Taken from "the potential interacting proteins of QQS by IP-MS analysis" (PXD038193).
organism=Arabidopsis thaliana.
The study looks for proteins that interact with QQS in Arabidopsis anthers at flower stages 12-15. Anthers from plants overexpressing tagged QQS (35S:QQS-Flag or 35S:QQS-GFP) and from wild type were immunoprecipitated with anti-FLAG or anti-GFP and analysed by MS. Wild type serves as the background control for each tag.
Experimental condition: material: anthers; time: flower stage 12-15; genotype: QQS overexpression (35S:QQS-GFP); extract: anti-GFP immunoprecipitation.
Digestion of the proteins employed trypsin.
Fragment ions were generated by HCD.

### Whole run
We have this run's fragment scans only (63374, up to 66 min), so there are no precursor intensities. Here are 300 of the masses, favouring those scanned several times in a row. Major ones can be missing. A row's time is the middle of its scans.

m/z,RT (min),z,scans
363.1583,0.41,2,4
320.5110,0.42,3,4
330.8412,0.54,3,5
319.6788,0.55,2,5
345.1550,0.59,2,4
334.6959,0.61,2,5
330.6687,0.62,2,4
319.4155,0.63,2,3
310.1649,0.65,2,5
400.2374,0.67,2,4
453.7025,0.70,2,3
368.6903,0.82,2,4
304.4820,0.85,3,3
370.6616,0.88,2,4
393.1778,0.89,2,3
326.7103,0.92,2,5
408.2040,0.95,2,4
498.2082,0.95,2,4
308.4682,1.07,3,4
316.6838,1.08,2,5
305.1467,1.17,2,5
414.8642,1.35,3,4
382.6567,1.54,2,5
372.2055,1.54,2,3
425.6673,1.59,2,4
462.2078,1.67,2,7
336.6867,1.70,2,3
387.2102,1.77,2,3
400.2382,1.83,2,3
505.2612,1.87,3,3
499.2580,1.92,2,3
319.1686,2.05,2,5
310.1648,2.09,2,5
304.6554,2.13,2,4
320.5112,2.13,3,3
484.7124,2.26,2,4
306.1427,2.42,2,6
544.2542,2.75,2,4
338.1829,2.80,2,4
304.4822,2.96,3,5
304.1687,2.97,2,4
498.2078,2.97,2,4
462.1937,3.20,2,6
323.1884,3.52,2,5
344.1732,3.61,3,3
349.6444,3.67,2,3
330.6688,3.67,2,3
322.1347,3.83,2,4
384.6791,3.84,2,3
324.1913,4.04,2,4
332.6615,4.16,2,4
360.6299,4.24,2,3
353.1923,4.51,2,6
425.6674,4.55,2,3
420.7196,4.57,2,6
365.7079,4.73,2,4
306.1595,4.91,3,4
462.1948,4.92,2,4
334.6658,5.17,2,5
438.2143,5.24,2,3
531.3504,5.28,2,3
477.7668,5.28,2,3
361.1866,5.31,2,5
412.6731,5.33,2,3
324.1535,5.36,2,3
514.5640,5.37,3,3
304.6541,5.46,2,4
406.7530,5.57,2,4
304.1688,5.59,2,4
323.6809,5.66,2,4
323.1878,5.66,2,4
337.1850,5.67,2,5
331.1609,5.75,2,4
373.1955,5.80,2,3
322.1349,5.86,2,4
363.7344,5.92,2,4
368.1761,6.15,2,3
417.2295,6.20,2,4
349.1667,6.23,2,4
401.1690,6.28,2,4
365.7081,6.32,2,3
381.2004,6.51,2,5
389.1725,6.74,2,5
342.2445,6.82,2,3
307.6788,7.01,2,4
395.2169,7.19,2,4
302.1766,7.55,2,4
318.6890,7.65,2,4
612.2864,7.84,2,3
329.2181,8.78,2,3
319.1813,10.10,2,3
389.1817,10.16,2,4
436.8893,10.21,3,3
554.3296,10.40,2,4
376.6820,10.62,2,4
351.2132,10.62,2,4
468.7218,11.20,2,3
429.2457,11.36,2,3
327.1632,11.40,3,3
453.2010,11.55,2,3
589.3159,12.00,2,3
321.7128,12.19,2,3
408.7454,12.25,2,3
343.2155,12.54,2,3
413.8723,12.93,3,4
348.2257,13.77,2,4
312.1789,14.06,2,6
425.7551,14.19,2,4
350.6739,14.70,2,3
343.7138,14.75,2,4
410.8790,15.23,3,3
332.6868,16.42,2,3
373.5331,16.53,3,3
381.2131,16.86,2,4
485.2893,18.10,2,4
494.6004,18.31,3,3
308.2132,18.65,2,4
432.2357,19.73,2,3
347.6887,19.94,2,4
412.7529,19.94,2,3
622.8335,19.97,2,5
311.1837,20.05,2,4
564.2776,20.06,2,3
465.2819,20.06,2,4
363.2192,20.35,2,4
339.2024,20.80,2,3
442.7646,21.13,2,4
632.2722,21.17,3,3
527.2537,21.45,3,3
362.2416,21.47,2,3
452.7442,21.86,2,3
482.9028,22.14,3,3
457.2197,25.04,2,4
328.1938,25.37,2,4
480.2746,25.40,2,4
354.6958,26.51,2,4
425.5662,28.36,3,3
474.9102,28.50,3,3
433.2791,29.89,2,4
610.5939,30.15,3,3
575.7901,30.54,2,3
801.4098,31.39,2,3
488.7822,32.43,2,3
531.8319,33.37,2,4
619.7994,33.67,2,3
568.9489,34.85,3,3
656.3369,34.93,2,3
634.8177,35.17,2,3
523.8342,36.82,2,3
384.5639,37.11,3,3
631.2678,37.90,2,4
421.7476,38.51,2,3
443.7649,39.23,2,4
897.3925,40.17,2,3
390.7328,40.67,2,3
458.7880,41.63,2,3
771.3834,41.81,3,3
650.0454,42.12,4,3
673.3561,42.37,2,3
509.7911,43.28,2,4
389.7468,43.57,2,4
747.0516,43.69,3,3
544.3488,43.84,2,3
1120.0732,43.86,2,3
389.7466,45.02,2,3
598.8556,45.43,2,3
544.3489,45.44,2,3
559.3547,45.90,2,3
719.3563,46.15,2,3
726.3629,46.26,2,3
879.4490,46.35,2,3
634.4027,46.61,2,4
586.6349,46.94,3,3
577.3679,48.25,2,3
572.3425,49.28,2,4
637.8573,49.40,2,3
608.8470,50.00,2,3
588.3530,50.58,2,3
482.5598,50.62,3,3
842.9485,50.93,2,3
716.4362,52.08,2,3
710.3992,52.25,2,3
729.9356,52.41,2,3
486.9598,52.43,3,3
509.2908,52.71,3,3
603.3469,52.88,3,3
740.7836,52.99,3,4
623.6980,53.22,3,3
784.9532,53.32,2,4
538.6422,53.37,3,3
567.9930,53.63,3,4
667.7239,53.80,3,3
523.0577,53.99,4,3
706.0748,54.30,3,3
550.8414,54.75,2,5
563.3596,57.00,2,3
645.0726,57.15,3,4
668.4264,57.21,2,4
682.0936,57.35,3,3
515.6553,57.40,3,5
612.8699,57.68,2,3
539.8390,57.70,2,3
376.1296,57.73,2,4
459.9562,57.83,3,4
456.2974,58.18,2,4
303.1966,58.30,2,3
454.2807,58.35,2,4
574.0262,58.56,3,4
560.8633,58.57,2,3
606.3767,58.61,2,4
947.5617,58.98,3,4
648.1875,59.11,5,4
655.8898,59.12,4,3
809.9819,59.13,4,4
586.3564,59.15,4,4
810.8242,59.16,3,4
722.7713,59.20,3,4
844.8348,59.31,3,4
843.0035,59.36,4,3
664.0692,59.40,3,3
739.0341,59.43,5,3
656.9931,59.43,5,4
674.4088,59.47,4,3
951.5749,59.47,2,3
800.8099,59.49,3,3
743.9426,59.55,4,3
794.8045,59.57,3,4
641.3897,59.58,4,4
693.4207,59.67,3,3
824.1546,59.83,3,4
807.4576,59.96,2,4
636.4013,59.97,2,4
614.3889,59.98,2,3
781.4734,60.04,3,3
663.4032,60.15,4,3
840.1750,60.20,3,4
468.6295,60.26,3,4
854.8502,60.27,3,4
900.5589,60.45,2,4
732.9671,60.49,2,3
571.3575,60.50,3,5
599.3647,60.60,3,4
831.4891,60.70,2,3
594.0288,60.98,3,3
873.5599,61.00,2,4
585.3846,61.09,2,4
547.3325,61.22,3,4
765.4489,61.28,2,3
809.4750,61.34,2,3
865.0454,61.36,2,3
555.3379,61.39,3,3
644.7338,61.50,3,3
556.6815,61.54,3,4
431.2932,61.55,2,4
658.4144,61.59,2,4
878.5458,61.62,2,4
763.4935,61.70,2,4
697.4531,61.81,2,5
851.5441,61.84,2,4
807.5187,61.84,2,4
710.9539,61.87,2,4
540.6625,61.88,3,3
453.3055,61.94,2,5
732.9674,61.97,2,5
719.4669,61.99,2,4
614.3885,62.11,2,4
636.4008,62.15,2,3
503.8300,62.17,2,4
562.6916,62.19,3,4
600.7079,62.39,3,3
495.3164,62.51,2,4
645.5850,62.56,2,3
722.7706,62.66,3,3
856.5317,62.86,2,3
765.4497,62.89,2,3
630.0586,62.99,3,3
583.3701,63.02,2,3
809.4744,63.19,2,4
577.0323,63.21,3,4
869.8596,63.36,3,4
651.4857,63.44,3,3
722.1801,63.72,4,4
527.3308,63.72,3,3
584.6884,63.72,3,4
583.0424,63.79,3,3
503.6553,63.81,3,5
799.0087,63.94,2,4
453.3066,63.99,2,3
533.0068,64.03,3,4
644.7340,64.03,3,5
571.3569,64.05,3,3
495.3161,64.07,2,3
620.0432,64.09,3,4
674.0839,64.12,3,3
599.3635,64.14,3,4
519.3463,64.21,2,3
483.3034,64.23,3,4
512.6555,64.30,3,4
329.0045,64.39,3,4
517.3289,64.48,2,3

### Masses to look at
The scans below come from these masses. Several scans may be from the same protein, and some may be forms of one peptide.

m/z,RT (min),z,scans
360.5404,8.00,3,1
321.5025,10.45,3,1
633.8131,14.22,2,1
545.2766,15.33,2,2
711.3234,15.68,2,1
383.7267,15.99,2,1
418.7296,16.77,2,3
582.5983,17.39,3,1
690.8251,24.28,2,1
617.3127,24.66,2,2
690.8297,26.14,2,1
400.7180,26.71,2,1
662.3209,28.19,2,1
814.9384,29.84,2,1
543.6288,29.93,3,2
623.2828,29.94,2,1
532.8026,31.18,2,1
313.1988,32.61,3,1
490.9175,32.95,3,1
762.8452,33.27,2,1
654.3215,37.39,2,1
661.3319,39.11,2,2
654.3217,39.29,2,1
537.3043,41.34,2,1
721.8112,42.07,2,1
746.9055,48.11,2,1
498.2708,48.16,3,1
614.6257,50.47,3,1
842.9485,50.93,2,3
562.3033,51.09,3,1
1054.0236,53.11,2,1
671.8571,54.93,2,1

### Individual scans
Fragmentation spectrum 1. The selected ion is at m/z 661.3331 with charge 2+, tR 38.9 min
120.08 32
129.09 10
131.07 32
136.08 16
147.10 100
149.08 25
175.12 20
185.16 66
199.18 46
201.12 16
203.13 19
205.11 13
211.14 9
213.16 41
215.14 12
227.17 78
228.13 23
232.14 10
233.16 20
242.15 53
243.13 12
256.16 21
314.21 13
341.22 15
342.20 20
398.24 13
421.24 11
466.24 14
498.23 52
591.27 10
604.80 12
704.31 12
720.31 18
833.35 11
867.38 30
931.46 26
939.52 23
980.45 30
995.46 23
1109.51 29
Interpretation: VIELFEETEGR
Estimated probability: 99%
From: SUMO-activating enzyme subunit 1B-1 (SAE1B-1, P0DI12)
Annotation: [(120.08, "imm(F)"), (175.12, "y1"), (185.16, "a2"), (213.16, "b2"), (232.14, "y2"), (314.21, "a3"), (342.20, "b3"), (591.27, "y5"), (720.31, "y6"), (867.38, "y7"), (1109.51, "y9")]

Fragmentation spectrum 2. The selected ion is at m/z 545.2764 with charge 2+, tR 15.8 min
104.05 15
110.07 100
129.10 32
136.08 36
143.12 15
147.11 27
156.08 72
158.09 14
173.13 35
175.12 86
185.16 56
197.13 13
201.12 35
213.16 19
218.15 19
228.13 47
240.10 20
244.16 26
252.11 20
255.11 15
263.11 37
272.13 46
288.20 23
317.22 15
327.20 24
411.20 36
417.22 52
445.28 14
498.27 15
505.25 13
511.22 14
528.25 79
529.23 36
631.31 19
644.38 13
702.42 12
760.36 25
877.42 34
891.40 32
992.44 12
Interpretation: HNNLSLPSAH
Estimated probability: 45%
Competing matches: INVEESVDGK (10%)
From: Probable 6-phosphogluconolactonase 5 (PGL5, Q8LEV7), if the peptide is right
Annotation, assuming the first: [(110.07, "imm(H)"), (156.08, "y1"), (252.11, "b2"), (411.20, "y4")]

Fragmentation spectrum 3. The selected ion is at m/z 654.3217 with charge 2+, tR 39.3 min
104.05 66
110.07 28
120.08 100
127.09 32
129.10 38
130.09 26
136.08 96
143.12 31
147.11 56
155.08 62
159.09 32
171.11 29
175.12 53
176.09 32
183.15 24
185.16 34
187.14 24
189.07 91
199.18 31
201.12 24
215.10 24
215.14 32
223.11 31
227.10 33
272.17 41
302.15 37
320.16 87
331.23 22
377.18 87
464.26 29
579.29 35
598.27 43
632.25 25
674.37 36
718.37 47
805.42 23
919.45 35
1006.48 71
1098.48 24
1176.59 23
Interpretation: MGLSNMDVEALK
Estimated probability: 99%
From: Large ribosomal subunit protein uL1y (RPL10AB, P59230)
Annotation: [(104.05, "imm(M)"), (129.10, "y1-H2O"), (130.09, "y1-NH3"), (147.11, "y1"), (189.07, "b2"), (302.15, "b3"), (331.23, "y3"), (674.37, "y6"), (805.42, "y7"), (919.45, "y8"), (1006.48, "y9"), (1176.59, "y11")]

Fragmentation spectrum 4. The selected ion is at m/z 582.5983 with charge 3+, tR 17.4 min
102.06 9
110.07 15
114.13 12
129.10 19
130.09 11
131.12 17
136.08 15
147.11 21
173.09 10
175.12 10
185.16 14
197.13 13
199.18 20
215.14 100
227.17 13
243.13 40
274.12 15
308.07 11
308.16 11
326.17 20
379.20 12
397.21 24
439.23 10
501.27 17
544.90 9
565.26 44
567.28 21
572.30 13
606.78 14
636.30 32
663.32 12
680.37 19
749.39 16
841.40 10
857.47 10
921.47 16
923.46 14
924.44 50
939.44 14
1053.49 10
Interpretation: IC[+57.0215]M[+15.9949]LGDAQHVEEAEK
Estimated probability: 90%
From: Large ribosomal subunit protein uL1y (RPL10AB, P59230) (or a close relative)
Annotation: [(102.06, "imm(E)"), (110.07, "imm(H)"), (129.10, "y1-H2O"), (130.09, "y1-NH3"), (147.11, "y1"), (274.12, "b2"), (544.90, "y14 3+"), (606.78, "y11 2+"), (663.32, "y12 2+"), (841.40, "y7")]

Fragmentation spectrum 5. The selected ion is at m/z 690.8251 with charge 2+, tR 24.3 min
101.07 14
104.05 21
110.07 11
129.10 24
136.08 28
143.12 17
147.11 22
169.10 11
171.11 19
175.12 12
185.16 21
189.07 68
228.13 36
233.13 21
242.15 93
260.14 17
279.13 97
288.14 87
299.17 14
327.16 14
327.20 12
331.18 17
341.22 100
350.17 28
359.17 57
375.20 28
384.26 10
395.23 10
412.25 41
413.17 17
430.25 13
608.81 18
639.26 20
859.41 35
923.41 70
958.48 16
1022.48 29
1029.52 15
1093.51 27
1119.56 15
Interpretation: MGVAVGNLSM[+15.9949]EEK
Estimated probability: 99%
From: Large ribosomal subunit protein uL1y (RPL10AB, P59230) (or a close relative)
Annotation: [(104.05, "imm(M)"), (129.10, "y1-H2O"), (147.11, "y1"), (189.07, "b2"), (228.13, "int GVA"), (260.14, "a3"), (288.14, "b3"), (327.20, "int GVAV"), (331.18, "a4"), (359.17, "b4"), (639.26, "y5"), (859.41, "y8-CH4SO"), (923.41, "y8"), (958.48, "y9-CH4SO"), (1022.48, "y9"), (1029.52, "y10-CH4SO"), (1093.51, "y10")]

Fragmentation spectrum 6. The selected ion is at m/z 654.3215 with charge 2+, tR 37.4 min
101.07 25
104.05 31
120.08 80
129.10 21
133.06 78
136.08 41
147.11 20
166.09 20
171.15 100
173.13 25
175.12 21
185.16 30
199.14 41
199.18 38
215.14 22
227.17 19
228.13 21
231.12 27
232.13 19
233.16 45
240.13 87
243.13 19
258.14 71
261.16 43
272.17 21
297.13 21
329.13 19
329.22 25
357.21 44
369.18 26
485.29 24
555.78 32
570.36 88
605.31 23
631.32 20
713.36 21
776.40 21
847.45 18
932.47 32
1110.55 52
Interpretation: QIFQNVQMSVN
Estimated probability: 40%
Competing matches: QLFQNVQMSVN (15%)
From: Large ribosomal subunit protein uL1y (RPL10AB, P59230) (or a close relative), if the peptide is right
Annotation, assuming the first: [(101.07, "a1"), (104.05, "imm(M)"), (120.08, "imm(F)"), (133.06, "y1"), (232.13, "y2"), (631.32, "b5"), (713.36, "b6-NH3")]

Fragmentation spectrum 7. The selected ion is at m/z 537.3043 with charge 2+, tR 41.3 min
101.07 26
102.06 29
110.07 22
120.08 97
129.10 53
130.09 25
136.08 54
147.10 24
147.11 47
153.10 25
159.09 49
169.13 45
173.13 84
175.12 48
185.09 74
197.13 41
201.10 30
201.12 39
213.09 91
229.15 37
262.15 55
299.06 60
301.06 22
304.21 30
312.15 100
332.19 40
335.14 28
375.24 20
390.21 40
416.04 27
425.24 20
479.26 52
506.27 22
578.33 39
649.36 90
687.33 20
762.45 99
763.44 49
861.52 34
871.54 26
Interpretation: DPVLAVFGQK
Estimated probability: 99%
From: hypothetical protein (AT9943_LOCUS23186, A0A7G2FN03)
Annotation: [(101.07, "imm(Q)"), (120.08, "imm(F)"), (129.10, "y1-H2O"), (130.09, "y1-NH3"), (147.11, "y1"), (169.13, "int PV-CO"), (185.09, "a2"), (197.13, "int PV"), (213.09, "b2"), (312.15, "b3"), (332.19, "y3"), (425.24, "b4"), (479.26, "y4"), (578.33, "y5"), (649.36, "y6"), (762.45, "y7"), (861.52, "y8")]

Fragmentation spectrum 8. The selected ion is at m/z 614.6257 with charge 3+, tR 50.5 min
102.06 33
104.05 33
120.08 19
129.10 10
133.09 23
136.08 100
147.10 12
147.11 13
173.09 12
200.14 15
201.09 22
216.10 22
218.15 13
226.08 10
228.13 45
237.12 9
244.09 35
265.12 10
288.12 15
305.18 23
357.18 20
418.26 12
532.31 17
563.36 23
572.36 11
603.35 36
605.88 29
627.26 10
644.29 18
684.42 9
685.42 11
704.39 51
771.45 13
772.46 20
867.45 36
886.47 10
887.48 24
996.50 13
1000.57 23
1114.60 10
Interpretation: NELSEAMAEYTANLSAK
Estimated probability: 99%
From: Probable 6-phosphogluconolactonase 5 (PGL5, Q8LEV7)
Annotation: [(102.06, "imm(E)"), (104.05, "imm(M)"), (129.10, "y1-H2O"), (136.08, "imm(Y)"), (147.11, "y1"), (173.09, "int TA"), (200.14, "y2-H2O"), (201.09, "int EA"), (216.10, "a2"), (218.15, "y2"), (226.08, "b2-H2O"), (228.13, "int NL"), (237.12, "int YT-CO"), (244.09, "b2"), (265.12, "int YT"), (288.12, "int SEA"), (305.18, "y3"), (357.18, "b3"), (418.26, "y4"), (532.31, "y5"), (603.35, "y6"), (627.26, "b6-NH3"), (644.29, "b6"), (704.39, "y7"), (867.45, "y8"), (996.50, "y9")]

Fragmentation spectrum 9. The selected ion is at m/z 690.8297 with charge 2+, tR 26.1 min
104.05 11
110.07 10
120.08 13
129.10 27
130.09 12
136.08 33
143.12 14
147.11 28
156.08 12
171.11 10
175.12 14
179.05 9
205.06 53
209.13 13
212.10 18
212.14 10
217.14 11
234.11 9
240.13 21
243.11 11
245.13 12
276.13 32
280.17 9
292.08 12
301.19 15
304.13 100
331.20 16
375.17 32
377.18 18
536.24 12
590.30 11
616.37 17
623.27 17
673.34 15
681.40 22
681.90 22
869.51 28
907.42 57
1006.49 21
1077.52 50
Interpretation: M[+15.9949]GVAVGNLSMEEK
Estimated probability: 99%
From: Large ribosomal subunit protein uL1y (RPL10AB, P59230) (or a close relative)
Annotation: [(104.05, "imm(M)"), (129.10, "y1-H2O"), (130.09, "y1-NH3"), (143.12, "int VA-CO"), (147.11, "y1"), (171.11, "int VA"), (205.06, "b2"), (240.13, "b3-CH4SO"), (276.13, "a3"), (304.13, "b3"), (375.17, "b4"), (536.24, "y4"), (623.27, "y5"), (907.42, "y8"), (1006.49, "y9"), (1077.52, "y10")]

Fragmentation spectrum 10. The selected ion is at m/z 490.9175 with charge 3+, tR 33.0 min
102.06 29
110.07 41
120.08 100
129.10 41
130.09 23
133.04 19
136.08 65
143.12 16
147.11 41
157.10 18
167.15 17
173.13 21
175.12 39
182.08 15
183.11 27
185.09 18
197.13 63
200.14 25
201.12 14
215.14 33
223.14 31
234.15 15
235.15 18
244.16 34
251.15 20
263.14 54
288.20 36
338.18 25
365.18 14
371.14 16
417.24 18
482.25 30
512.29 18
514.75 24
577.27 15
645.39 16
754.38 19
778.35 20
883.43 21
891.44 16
Interpretation: ELSIHLSNC[+57.0215]ELR
Estimated probability: 99%
From: Phosphoglycerate mutase-like protein (PGM, Q8GY96)
Annotation: [(102.06, "a1"), (110.07, "imm(H)"), (133.04, "imm(C(cam))"), (175.12, "y1"), (215.14, "a2"), (288.20, "y2"), (338.18, "int SIH"), (417.24, "y3"), (514.75, "y8 2+"), (577.27, "y4"), (778.35, "y6"), (891.44, "y7")]

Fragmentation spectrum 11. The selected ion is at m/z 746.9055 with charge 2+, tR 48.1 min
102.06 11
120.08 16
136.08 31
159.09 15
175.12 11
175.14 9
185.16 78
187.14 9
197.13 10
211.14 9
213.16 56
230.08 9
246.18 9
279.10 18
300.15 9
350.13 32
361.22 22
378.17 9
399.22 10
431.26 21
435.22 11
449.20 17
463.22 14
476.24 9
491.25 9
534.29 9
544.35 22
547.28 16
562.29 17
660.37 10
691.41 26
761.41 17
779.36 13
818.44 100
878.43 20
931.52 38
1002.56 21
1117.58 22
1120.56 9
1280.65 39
Interpretation: IVYDAIGTLADSVR
Estimated probability: 99%
From: Transportin-1 (TRN1, Q8H0U4)
Annotation: [(136.08, "imm(Y)"), (175.12, "y1"), (185.16, "a2"), (213.16, "b2"), (279.10, "int YD"), (300.15, "int DAI"), (350.13, "int YDA"), (361.22, "y3"), (378.17, "int VYD"), (449.20, "int VYDA"), (463.22, "int YDAI"), (476.24, "y4"), (491.25, "b4"), (534.29, "a5"), (547.28, "y5"), (562.29, "b5"), (660.37, "y6"), (761.41, "y7"), (818.44, "y8"), (931.52, "y9"), (1002.56, "y10"), (1117.58, "y11"), (1280.65, "y12")]

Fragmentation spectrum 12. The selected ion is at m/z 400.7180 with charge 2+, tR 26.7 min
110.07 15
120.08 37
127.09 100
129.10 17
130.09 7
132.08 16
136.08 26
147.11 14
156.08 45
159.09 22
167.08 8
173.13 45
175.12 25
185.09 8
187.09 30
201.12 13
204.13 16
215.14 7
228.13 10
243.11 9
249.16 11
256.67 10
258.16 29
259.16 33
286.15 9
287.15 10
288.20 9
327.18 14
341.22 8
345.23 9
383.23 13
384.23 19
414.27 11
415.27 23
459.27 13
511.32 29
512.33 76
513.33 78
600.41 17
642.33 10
Interpretation: FPTLVSH
Estimated probability: 75%
From: Large ribosomal subunit protein uL1y (RPL10AB, P59230) (or a close relative), if the peptide is right
Annotation: [(110.07, "imm(H)"), (120.08, "imm(F)"), (156.08, "y1"), (228.13, "y4 2+"), (243.11, "y2"), (327.18, "y6 2+"), (459.27, "b4")]

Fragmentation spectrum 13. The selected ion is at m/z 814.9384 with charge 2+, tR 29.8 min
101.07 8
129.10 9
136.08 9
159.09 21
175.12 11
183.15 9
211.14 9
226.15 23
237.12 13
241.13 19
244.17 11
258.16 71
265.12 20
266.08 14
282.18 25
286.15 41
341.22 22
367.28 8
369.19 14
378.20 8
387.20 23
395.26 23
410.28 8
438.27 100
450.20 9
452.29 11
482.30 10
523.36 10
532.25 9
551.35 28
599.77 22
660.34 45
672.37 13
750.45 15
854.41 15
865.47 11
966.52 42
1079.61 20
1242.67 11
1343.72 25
Interpretation: WVTYITDSPKPPPK
Estimated probability: 99%
From: Probable 6-phosphogluconolactonase 5 (PGL5, Q8LEV7)
Annotation: [(129.10, "y1-H2O"), (136.08, "imm(Y)"), (159.09, "imm(W)"), (226.15, "y2-H2O"), (237.12, "int TY-CO"), (244.17, "y2"), (258.16, "a2"), (265.12, "int TY"), (286.15, "b2"), (341.22, "y3"), (369.19, "b3-H2O"), (378.20, "int TYI"), (387.20, "b3"), (438.27, "y4"), (532.25, "b4-H2O"), (672.37, "y12 2+"), (750.45, "y7"), (865.47, "y8"), (966.52, "y9"), (1079.61, "y10"), (1242.67, "y11"), (1343.72, "y12")]

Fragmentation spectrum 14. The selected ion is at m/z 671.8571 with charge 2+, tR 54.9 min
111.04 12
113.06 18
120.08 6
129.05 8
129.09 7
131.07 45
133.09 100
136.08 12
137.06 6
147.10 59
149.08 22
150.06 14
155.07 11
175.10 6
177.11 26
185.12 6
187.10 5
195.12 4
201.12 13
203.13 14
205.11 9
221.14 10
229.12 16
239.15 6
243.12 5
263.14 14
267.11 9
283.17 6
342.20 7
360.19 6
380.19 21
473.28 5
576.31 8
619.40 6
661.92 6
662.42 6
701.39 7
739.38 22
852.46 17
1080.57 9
Interpretation: EHLPVYIIDLM
Estimated probability: 99%
From: Small ribosomal subunit protein uS19c (rps19, P56808)
Annotation: [(136.08, "imm(Y)"), (150.06, "y1"), (263.14, "y2"), (267.11, "b2"), (342.20, "int IID"), (360.19, "int PVY"), (380.19, "b3"), (473.28, "int LPVY"), (576.31, "b5"), (701.39, "int PVYIID"), (739.38, "b6"), (852.46, "b7"), (1080.57, "b9")]

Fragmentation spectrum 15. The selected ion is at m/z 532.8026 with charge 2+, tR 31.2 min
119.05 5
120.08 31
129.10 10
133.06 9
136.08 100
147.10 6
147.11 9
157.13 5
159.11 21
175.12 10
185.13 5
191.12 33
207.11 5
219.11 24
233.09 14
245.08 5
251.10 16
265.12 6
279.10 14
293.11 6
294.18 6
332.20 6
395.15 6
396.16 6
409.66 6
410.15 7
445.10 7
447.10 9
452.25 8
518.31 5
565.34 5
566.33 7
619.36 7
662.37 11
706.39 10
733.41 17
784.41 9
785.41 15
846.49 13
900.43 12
Interpretation: AFLASESVIK
Estimated probability: 80%
From: Large ribosomal subunit protein uL1y (RPL10AB, P59230) (or a close relative), if the peptide is right
Annotation: [(120.08, "imm(F)"), (129.10, "y1-H2O"), (147.11, "y1"), (191.12, "a2"), (219.11, "b2"), (332.20, "b3"), (662.37, "y6"), (733.41, "y7"), (846.49, "y8")]

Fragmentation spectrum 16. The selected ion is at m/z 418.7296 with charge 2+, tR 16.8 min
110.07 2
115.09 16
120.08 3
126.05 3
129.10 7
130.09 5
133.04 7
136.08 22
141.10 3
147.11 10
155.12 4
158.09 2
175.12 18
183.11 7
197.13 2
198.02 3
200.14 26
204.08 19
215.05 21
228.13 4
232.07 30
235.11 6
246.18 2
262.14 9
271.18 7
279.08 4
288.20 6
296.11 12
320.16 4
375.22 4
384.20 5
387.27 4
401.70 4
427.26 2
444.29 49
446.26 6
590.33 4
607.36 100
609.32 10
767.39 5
Interpretation: NIYAIDK
Estimated probability: 98%
From: Probable 6-phosphogluconolactonase 5 (PGL5, Q8LEV7)
Annotation: [(129.10, "y1-H2O"), (130.09, "y1-NH3"), (136.08, "imm(Y)"), (147.11, "y1"), (200.14, "a2"), (228.13, "b2"), (262.14, "y2"), (375.22, "y3"), (446.26, "y4"), (609.32, "y5")]

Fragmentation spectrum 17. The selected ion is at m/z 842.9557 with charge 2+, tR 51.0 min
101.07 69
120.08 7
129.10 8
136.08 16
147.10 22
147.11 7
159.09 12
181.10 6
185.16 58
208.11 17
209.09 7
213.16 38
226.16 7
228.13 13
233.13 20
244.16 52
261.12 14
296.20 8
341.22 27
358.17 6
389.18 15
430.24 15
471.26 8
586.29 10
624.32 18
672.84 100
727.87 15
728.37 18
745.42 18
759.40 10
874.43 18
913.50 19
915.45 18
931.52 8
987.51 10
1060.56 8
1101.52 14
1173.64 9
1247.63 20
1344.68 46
Interpretation: LVQPPYIDSIEWPK
Estimated probability: 99%
From: Probable 6-phosphogluconolactonase 5 (PGL5, Q8LEV7)
Annotation: [(101.07, "imm(Q)"), (129.10, "y1-H2O"), (136.08, "imm(Y)"), (147.11, "y1"), (159.09, "imm(W)"), (185.16, "a2"), (213.16, "b2"), (226.16, "y2-H2O"), (228.13, "int VQ"), (233.13, "int PY-CO"), (244.16, "y2"), (261.12, "int PY"), (341.22, "b3"), (358.17, "int PPY"), (430.24, "y3"), (471.26, "int PPYI"), (586.29, "int PPYID"), (624.32, "y10 2+"), (672.84, "y11 2+"), (727.87, "y12-H2O 2+"), (728.37, "y12-H2O 2+ 13C"), (759.40, "y6"), (874.43, "y7"), (987.51, "y8"), (1247.63, "y10"), (1344.68, "y11")]

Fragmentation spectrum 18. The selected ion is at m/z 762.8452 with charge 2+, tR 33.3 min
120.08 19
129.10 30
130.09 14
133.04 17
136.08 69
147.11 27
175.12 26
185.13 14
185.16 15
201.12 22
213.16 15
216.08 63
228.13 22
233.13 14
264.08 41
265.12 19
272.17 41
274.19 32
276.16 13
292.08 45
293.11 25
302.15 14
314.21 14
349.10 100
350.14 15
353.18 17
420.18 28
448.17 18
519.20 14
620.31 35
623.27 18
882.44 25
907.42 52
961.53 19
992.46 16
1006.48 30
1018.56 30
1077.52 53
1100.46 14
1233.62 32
Compared with scan 9, this peptide measures about 144.03 Da heavier. Recurring here: that scan's y1, y5, y8, y9 and y10. Moved by the same mass: scan 9's b2 to 349.10 (b3 here), b3 to 448.17 (b4 here), b4 to 519.20 (b5 here).
Interpretation: C[+57.0215]MGVAVGNLSMEEK
Estimated probability: 99%
From: Large ribosomal subunit protein uL1y (RPL10AB, P59230) (or a close relative)
Annotation: [(129.10, "y1-H2O"), (130.09, "y1-NH3"), (133.04, "a1"), (147.11, "y1"), (201.12, "int LS"), (228.13, "int NL"), (264.08, "a2"), (276.16, "y2"), (292.08, "b2"), (349.10, "b3"), (420.18, "a4"), (448.17, "b4"), (519.20, "b5"), (623.27, "y5"), (907.42, "y8"), (1006.48, "y9"), (1077.52, "y10"), (1233.62, "y12")]

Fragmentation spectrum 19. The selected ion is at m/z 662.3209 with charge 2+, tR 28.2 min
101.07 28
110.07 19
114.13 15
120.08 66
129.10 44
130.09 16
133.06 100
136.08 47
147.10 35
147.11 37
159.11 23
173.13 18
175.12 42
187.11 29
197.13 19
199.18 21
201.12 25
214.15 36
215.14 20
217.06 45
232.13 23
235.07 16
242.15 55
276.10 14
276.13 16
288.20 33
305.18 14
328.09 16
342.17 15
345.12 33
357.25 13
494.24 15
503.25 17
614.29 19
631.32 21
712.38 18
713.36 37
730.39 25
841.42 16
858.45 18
Interpretation: QIFQNVQM[+15.9949]SVN
Estimated probability: 70%
Competing matches: QLFQNVQM[+15.9949]SVN (25%)
From: Large ribosomal subunit protein uL1y (RPL10AB, P59230) (or a close relative)
Annotation, assuming the first: [(101.07, "a1"), (120.08, "imm(F)"), (133.06, "y1"), (159.11, "int SV-CO"), (187.11, "int SV"), (214.15, "a2"), (217.06, "int M[+15.9949]S-H2O"), (232.13, "y2"), (235.07, "int M[+15.9949]S"), (242.15, "b2"), (276.10, "int QM[+15.9949]"), (276.13, "int FQ"), (342.17, "int QNV"), (614.29, "b5-NH3"), (631.32, "b5"), (712.38, "b6-H2O"), (713.36, "b6-NH3"), (730.39, "b6"), (841.42, "b7-NH3"), (858.45, "b7")]

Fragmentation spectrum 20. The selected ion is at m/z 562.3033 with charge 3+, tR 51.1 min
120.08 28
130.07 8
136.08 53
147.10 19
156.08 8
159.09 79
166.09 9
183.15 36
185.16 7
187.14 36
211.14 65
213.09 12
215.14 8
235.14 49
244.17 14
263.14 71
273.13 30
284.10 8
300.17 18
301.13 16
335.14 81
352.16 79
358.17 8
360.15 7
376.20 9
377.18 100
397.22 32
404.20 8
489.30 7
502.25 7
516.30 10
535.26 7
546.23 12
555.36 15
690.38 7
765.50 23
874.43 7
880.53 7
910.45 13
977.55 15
Interpretation: LVQPPYIDSIEWPK
Estimated probability: 60%
From: Probable 6-phosphogluconolactonase 5 (PGL5, Q8LEV7), if the peptide is right
Annotation: [(136.08, "imm(Y)"), (159.09, "imm(W)"), (185.16, "a2"), (244.17, "y2"), (874.43, "y7")]

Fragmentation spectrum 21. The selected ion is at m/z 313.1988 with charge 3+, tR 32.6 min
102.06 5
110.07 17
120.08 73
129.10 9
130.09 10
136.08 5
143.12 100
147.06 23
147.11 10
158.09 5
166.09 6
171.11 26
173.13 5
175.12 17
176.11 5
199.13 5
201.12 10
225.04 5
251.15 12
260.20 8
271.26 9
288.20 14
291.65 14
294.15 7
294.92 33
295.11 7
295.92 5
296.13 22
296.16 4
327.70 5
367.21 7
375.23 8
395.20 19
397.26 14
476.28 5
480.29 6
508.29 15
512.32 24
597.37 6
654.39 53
Interpretation: LGLGSIHLK
Estimated probability: 99%
From: a variant or close relative of hypothetical protein (AT9943_LOCUS23186, A0A7G2FN03)
Annotation: [(110.07, "imm(H)"), (129.10, "y1-H2O"), (130.09, "y1-NH3"), (143.12, "a2"), (147.11, "y1"), (171.11, "b2"), (173.13, "int SI-CO"), (199.13, "y3 2+"), (201.12, "int SI"), (251.15, "int IH"), (260.20, "y2"), (327.70, "y6 2+"), (375.23, "y7-H2O 2+"), (395.20, "int GSIH"), (397.26, "y3"), (597.37, "y5"), (654.39, "y6")]

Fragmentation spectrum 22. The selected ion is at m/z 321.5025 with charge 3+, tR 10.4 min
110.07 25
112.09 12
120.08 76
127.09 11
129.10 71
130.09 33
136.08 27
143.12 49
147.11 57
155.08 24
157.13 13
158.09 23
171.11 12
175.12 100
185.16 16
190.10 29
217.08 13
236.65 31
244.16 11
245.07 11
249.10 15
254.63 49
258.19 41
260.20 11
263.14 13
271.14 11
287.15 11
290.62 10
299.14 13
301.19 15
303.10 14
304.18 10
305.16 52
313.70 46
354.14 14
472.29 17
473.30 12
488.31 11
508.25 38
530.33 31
Interpretation: SEHVLSYK
Estimated probability: 85%
From: hypothetical protein (AT9943_LOCUS23186, A0A7G2FN03)
Annotation: [(110.07, "imm(H)"), (129.10, "y1-H2O"), (130.09, "y1-NH3"), (136.08, "imm(Y)"), (147.11, "y1"), (217.08, "b2"), (354.14, "b3")]

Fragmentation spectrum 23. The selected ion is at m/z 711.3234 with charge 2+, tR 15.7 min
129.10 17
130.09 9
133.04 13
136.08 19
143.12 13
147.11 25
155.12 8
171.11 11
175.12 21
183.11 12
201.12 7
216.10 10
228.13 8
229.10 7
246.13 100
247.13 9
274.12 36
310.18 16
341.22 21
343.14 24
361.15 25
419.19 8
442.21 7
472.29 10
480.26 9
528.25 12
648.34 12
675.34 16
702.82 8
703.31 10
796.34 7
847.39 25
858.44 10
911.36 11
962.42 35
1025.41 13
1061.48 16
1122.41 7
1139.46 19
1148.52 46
Interpretation: C[+57.0215]LSVDGDSQGVER
Estimated probability: 99%
From: hypothetical protein (AT9943_LOCUS23186, A0A7G2FN03)
Annotation: [(133.04, "a1"), (175.12, "y1"), (183.11, "int LS-H2O"), (201.12, "int LS"), (216.10, "int SQ"), (246.13, "a2"), (274.12, "b2"), (343.14, "b3-H2O"), (361.15, "b3"), (442.21, "b4-H2O"), (675.34, "y6"), (847.39, "y8"), (962.42, "y9"), (1061.48, "y10"), (1148.52, "y11")]

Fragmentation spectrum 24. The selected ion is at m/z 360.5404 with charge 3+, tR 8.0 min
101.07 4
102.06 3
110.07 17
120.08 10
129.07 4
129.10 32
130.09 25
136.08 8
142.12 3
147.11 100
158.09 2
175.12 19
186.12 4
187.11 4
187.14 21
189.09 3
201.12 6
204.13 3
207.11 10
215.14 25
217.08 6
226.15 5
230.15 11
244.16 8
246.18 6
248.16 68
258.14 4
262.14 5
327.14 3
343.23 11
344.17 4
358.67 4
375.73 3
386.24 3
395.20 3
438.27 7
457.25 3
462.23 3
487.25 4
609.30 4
Interpretation: ITDSPKPPPK
Estimated probability: 98%
From: Probable 6-phosphogluconolactonase 5 (PGL5, Q8LEV7) (or a close relative)
Annotation: [(129.10, "y1-H2O"), (130.09, "y1-NH3"), (147.11, "y1"), (187.14, "a2"), (189.09, "int TD-CO"), (215.14, "b2"), (217.08, "int TD"), (226.15, "y2-H2O"), (244.16, "y2"), (375.73, "y7 2+"), (438.27, "y4")]

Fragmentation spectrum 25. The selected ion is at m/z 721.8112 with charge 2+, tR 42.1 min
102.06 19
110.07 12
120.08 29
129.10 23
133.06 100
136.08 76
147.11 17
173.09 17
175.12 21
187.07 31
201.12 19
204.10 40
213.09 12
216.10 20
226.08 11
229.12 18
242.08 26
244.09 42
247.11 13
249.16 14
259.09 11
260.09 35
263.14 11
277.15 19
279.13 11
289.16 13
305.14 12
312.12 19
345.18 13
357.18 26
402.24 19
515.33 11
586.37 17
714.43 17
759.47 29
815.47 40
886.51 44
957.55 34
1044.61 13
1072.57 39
Compared with scan 8, this peptide measures about 399.25 Da lighter. Recurring here: that scan's b2 and b3. Shifted by that mass: that scan's y5 to 133.06 (y1 here), y6 to 204.10 (y2 here), y7 to 305.14 (y3 here).
Interpretation: NELSEAMAEYTAN
Estimated probability: 80%
From: Probable 6-phosphogluconolactonase 5 (PGL5, Q8LEV7), if the peptide is right
Annotation: [(102.06, "imm(E)"), (133.06, "y1"), (136.08, "imm(Y)"), (187.07, "y2-NH3"), (204.10, "y2"), (216.10, "a2"), (226.08, "b2-H2O"), (244.09, "b2"), (305.14, "y3"), (357.18, "b3")]

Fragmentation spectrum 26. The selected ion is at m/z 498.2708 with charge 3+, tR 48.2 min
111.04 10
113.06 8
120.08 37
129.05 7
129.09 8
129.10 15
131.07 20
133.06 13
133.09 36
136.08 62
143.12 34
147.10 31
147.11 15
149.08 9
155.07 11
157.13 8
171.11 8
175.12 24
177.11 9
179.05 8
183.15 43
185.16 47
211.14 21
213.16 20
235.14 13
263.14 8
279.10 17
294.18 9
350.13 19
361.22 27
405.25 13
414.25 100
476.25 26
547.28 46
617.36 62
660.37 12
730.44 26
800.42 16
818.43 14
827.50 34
Same neutral mass as scan 11, in a different charge state and at about the same time. Recurring here: that scan's b2, y1, y3, y4, y5, y6 and y8.
Interpretation: IVYDAIGTLADSVR
Estimated probability: 99%
From: Transportin-1 (TRN1, Q8H0U4)
Annotation: [(136.08, "imm(Y)"), (175.12, "y1"), (185.16, "a2"), (213.16, "b2"), (350.13, "int YDA"), (361.22, "y3"), (476.25, "y4"), (547.28, "y5"), (660.37, "y6"), (800.42, "y8-H2O"), (818.43, "y8")]

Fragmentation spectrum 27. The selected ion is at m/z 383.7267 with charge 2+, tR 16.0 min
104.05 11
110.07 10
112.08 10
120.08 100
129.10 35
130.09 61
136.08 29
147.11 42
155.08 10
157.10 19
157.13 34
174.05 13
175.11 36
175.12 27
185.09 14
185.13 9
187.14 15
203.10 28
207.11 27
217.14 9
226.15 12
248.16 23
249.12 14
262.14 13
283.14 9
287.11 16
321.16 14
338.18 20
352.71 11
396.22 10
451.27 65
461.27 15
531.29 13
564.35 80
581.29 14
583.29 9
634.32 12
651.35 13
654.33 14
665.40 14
Interpretation: not identified

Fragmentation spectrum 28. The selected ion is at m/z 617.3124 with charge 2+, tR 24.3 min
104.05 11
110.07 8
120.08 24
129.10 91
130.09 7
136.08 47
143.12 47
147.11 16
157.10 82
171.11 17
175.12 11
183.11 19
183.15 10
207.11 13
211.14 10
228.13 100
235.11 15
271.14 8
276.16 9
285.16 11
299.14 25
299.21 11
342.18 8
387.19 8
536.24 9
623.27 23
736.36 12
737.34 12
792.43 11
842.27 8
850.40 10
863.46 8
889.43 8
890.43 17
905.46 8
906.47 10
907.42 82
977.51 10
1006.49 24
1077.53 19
Against scan 18, the neutral mass is about 291.07 Da lighter. Shared peaks include scan 18's y1, y2, y5, y8, y9 and y10. Shifted by that mass: that scan's b4 to 157.10 (b2 here), b5 to 228.13 (b3 here).
Interpretation: GVAVGNLSMEEK
Estimated probability: 99%
From: Large ribosomal subunit protein uL1y (RPL10AB, P59230) (or a close relative)
Annotation: [(104.05, "imm(M)"), (129.10, "a2"), (130.09, "y1-NH3"), (143.12, "int VA-CO"), (147.11, "y1"), (157.10, "b2"), (171.11, "int VA"), (228.13, "b3"), (271.14, "int VGN"), (276.16, "y2"), (285.16, "int GNL"), (342.18, "int AVGN"), (387.19, "y3-H2O"), (536.24, "y4"), (623.27, "y5"), (736.36, "y6"), (850.40, "y7"), (907.42, "y8"), (1006.49, "y9"), (1077.53, "y10")]

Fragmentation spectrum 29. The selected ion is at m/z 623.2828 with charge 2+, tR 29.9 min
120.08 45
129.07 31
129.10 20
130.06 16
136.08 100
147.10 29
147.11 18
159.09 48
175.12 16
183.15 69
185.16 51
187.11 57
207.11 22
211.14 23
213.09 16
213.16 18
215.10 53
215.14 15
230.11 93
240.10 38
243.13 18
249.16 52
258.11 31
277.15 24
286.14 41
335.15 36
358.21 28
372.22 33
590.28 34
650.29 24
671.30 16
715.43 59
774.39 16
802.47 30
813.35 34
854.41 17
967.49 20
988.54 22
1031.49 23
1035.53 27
Interpretation: DVAFYTVDC[+57.0215]R
Estimated probability: 99%
From: SUMO-activating enzyme subunit 1B-1 (SAE1B-1, P0DI12)
Annotation: [(120.08, "imm(F)"), (136.08, "imm(Y)"), (175.12, "y1"), (187.11, "a2"), (215.10, "b2"), (286.14, "b3"), (335.15, "y2"), (650.29, "y5"), (813.35, "y6")]

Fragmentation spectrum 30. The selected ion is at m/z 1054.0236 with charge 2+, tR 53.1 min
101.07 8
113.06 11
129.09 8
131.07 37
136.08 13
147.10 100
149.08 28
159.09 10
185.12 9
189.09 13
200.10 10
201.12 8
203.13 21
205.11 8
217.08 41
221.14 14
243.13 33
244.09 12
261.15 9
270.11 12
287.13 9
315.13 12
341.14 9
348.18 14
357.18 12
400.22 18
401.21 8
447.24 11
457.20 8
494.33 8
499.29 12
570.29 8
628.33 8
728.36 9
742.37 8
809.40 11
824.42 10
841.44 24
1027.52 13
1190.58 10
Interpretation: LSAQVENVWYLDQAAASEL
Estimated probability: 99%
From: Probable 6-phosphogluconolactonase 5 (PGL5, Q8LEV7)
Annotation: [(101.07, "imm(Q)"), (136.08, "imm(Y)"), (159.09, "imm(W)"), (201.12, "b2"), (243.13, "y2-H2O"), (261.15, "y2"), (287.13, "int SAQ"), (315.13, "int DQA"), (348.18, "y3"), (357.18, "int QVE"), (400.22, "b4"), (401.21, "y4-H2O"), (499.29, "b5"), (628.33, "b6"), (742.37, "b7"), (824.42, "b8-NH3"), (841.44, "b8"), (1027.52, "b9"), (1190.58, "b10")]

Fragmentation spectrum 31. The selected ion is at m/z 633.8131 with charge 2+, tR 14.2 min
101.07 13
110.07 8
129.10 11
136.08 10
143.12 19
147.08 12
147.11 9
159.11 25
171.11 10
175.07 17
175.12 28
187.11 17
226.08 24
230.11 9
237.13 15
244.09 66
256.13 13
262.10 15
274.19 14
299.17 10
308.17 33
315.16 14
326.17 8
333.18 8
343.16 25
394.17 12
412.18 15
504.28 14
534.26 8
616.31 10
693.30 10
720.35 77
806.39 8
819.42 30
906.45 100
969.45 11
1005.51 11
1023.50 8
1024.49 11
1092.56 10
Interpretation: SSSVSVSETEVR
Estimated probability: 99%
From: protein-histidine N-methyltransferase (AT9943_LOCUS15525, A0A7G2F043)
Annotation: [(147.08, "a2"), (159.11, "int SV-CO"), (175.07, "b2"), (175.12, "y1"), (187.11, "int SV"), (244.09, "b3-H2O"), (262.10, "b3"), (274.19, "y2"), (343.16, "b4-H2O"), (504.28, "y4"), (720.35, "y6"), (819.42, "y7"), (906.45, "y8"), (1005.51, "y9"), (1092.56, "y10")]

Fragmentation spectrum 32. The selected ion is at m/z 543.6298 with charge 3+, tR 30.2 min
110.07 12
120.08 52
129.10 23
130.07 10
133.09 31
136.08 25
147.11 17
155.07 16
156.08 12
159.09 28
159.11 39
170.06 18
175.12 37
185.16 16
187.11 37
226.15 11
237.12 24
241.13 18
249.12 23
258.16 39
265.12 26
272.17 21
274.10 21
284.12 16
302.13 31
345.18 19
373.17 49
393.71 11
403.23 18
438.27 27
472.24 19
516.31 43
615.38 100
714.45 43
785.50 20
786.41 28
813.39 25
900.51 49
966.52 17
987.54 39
Interpretation: WVTYITDSPKPPPK
Estimated probability: 60%
From: Probable 6-phosphogluconolactonase 5 (PGL5, Q8LEV7), if the peptide is right
Annotation: [(129.10, "y1-H2O"), (136.08, "imm(Y)"), (147.11, "y1"), (159.09, "imm(W)"), (226.15, "y2-H2O"), (258.16, "a2"), (438.27, "y4"), (966.52, "y9")]
Probable second peptide in the scan: VSDAVVLIDR (2+), giving y1 175.12, b2 187.11, b3 302.13, b4 373.17, y3 403.23, b5 472.24, y4 516.31, y5 615.38, y6 714.45, y8 900.51, y9 987.54

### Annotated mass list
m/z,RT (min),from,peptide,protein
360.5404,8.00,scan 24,ITDSPKPPPK,PGL5 (or a close relative)
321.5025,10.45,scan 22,SEHVLSYK,hypothetical protein (A0A7G2FN03)
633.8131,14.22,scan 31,SSSVSVSETEVR,protein-histidine N-methyltransferase (A0A7G2F043)
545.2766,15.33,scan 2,HNNLSLPSAH (only a guess),"PGL5, if the peptide is right"
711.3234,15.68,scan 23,C[+57.0215]LSVDGDSQGVER,hypothetical protein (A0A7G2FN03)
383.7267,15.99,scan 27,not assigned,-
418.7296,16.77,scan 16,NIYAIDK,PGL5
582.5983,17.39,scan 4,IC[+57.0215]M[+15.9949]LGDAQHVEEAEK,RPL10AB (or a close relative)
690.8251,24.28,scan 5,MGVAVGNLSM[+15.9949]EEK,RPL10AB (or a close relative)
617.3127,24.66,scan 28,GVAVGNLSMEEK,RPL10AB (or a close relative)
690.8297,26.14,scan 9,M[+15.9949]GVAVGNLSMEEK,RPL10AB (or a close relative)
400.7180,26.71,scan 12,FPTLVSH (uncertain),"RPL10AB (or a close relative), if the peptide is right"
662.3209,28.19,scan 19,QIFQNVQM[+15.9949]SVN (I or L uncertain),RPL10AB (or a close relative)
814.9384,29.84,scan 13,WVTYITDSPKPPPK,PGL5
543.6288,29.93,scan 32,WVTYITDSPKPPPK (uncertain),"PGL5, if the peptide is right"
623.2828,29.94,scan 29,DVAFYTVDC[+57.0215]R,SAE1B-1
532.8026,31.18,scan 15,AFLASESVIK (uncertain),"RPL10AB (or a close relative), if the peptide is right"
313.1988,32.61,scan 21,LGLGSIHLK,a variant or close relative of hypothetical protein (A0A7G2FN03)
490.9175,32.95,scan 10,ELSIHLSNC[+57.0215]ELR,PGM
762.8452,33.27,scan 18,C[+57.0215]MGVAVGNLSMEEK,RPL10AB (or a close relative)
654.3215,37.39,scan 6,QIFQNVQMSVN (only a guess),"RPL10AB (or a close relative), if the peptide is right"
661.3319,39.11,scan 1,VIELFEETEGR,SAE1B-1
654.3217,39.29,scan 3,MGLSNMDVEALK,RPL10AB
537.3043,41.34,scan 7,DPVLAVFGQK,hypothetical protein (A0A7G2FN03)
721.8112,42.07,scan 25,NELSEAMAEYTAN (uncertain),"PGL5, if the peptide is right"
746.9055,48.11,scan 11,IVYDAIGTLADSVR,TRN1
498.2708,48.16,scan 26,IVYDAIGTLADSVR,TRN1
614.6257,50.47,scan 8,NELSEAMAEYTANLSAK,PGL5
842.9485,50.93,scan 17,LVQPPYIDSIEWPK,PGL5
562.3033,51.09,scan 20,LVQPPYIDSIEWPK (uncertain),"PGL5, if the peptide is right"
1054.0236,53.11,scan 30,LSAQVENVWYLDQAAASEL,PGL5
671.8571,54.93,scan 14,EHLPVYIIDLM,rps19

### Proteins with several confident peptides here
- Scans 1 and 29: 2 peptides of SUMO-activating enzyme subunit 1B-1 (SAE1B-1, P0DI12). These scans cover residues 150-159 and 216-226 of its 320 residues.
- Scans 3, 4, 5, 9, 18, 19 and 28: 6 peptides of Large ribosomal subunit protein uL1y (RPL10AB, P59230). These scans cover residues 64-90 and 163-187 of its 216 residues. 5 of the peptides could also come from a close relative. Scans 6, 12 and 15 may belong here too.
- Scans 7, 21, 22 and 23: 4 peptides of hypothetical protein (AT9943_LOCUS23186, A0A7G2FN03) or of its close relatives.
- Scans 8, 13, 16, 17, 24 and 30: 6 peptides of Probable 6-phosphogluconolactonase 5 (PGL5, Q8LEV7). These scans cover residues 13-29, 53-66, 103-109, 177-190 and 234-252 of its 252 residues. 1 of the peptides could also come from a close relative. Scans 2, 20, 25 and 32 may belong here too.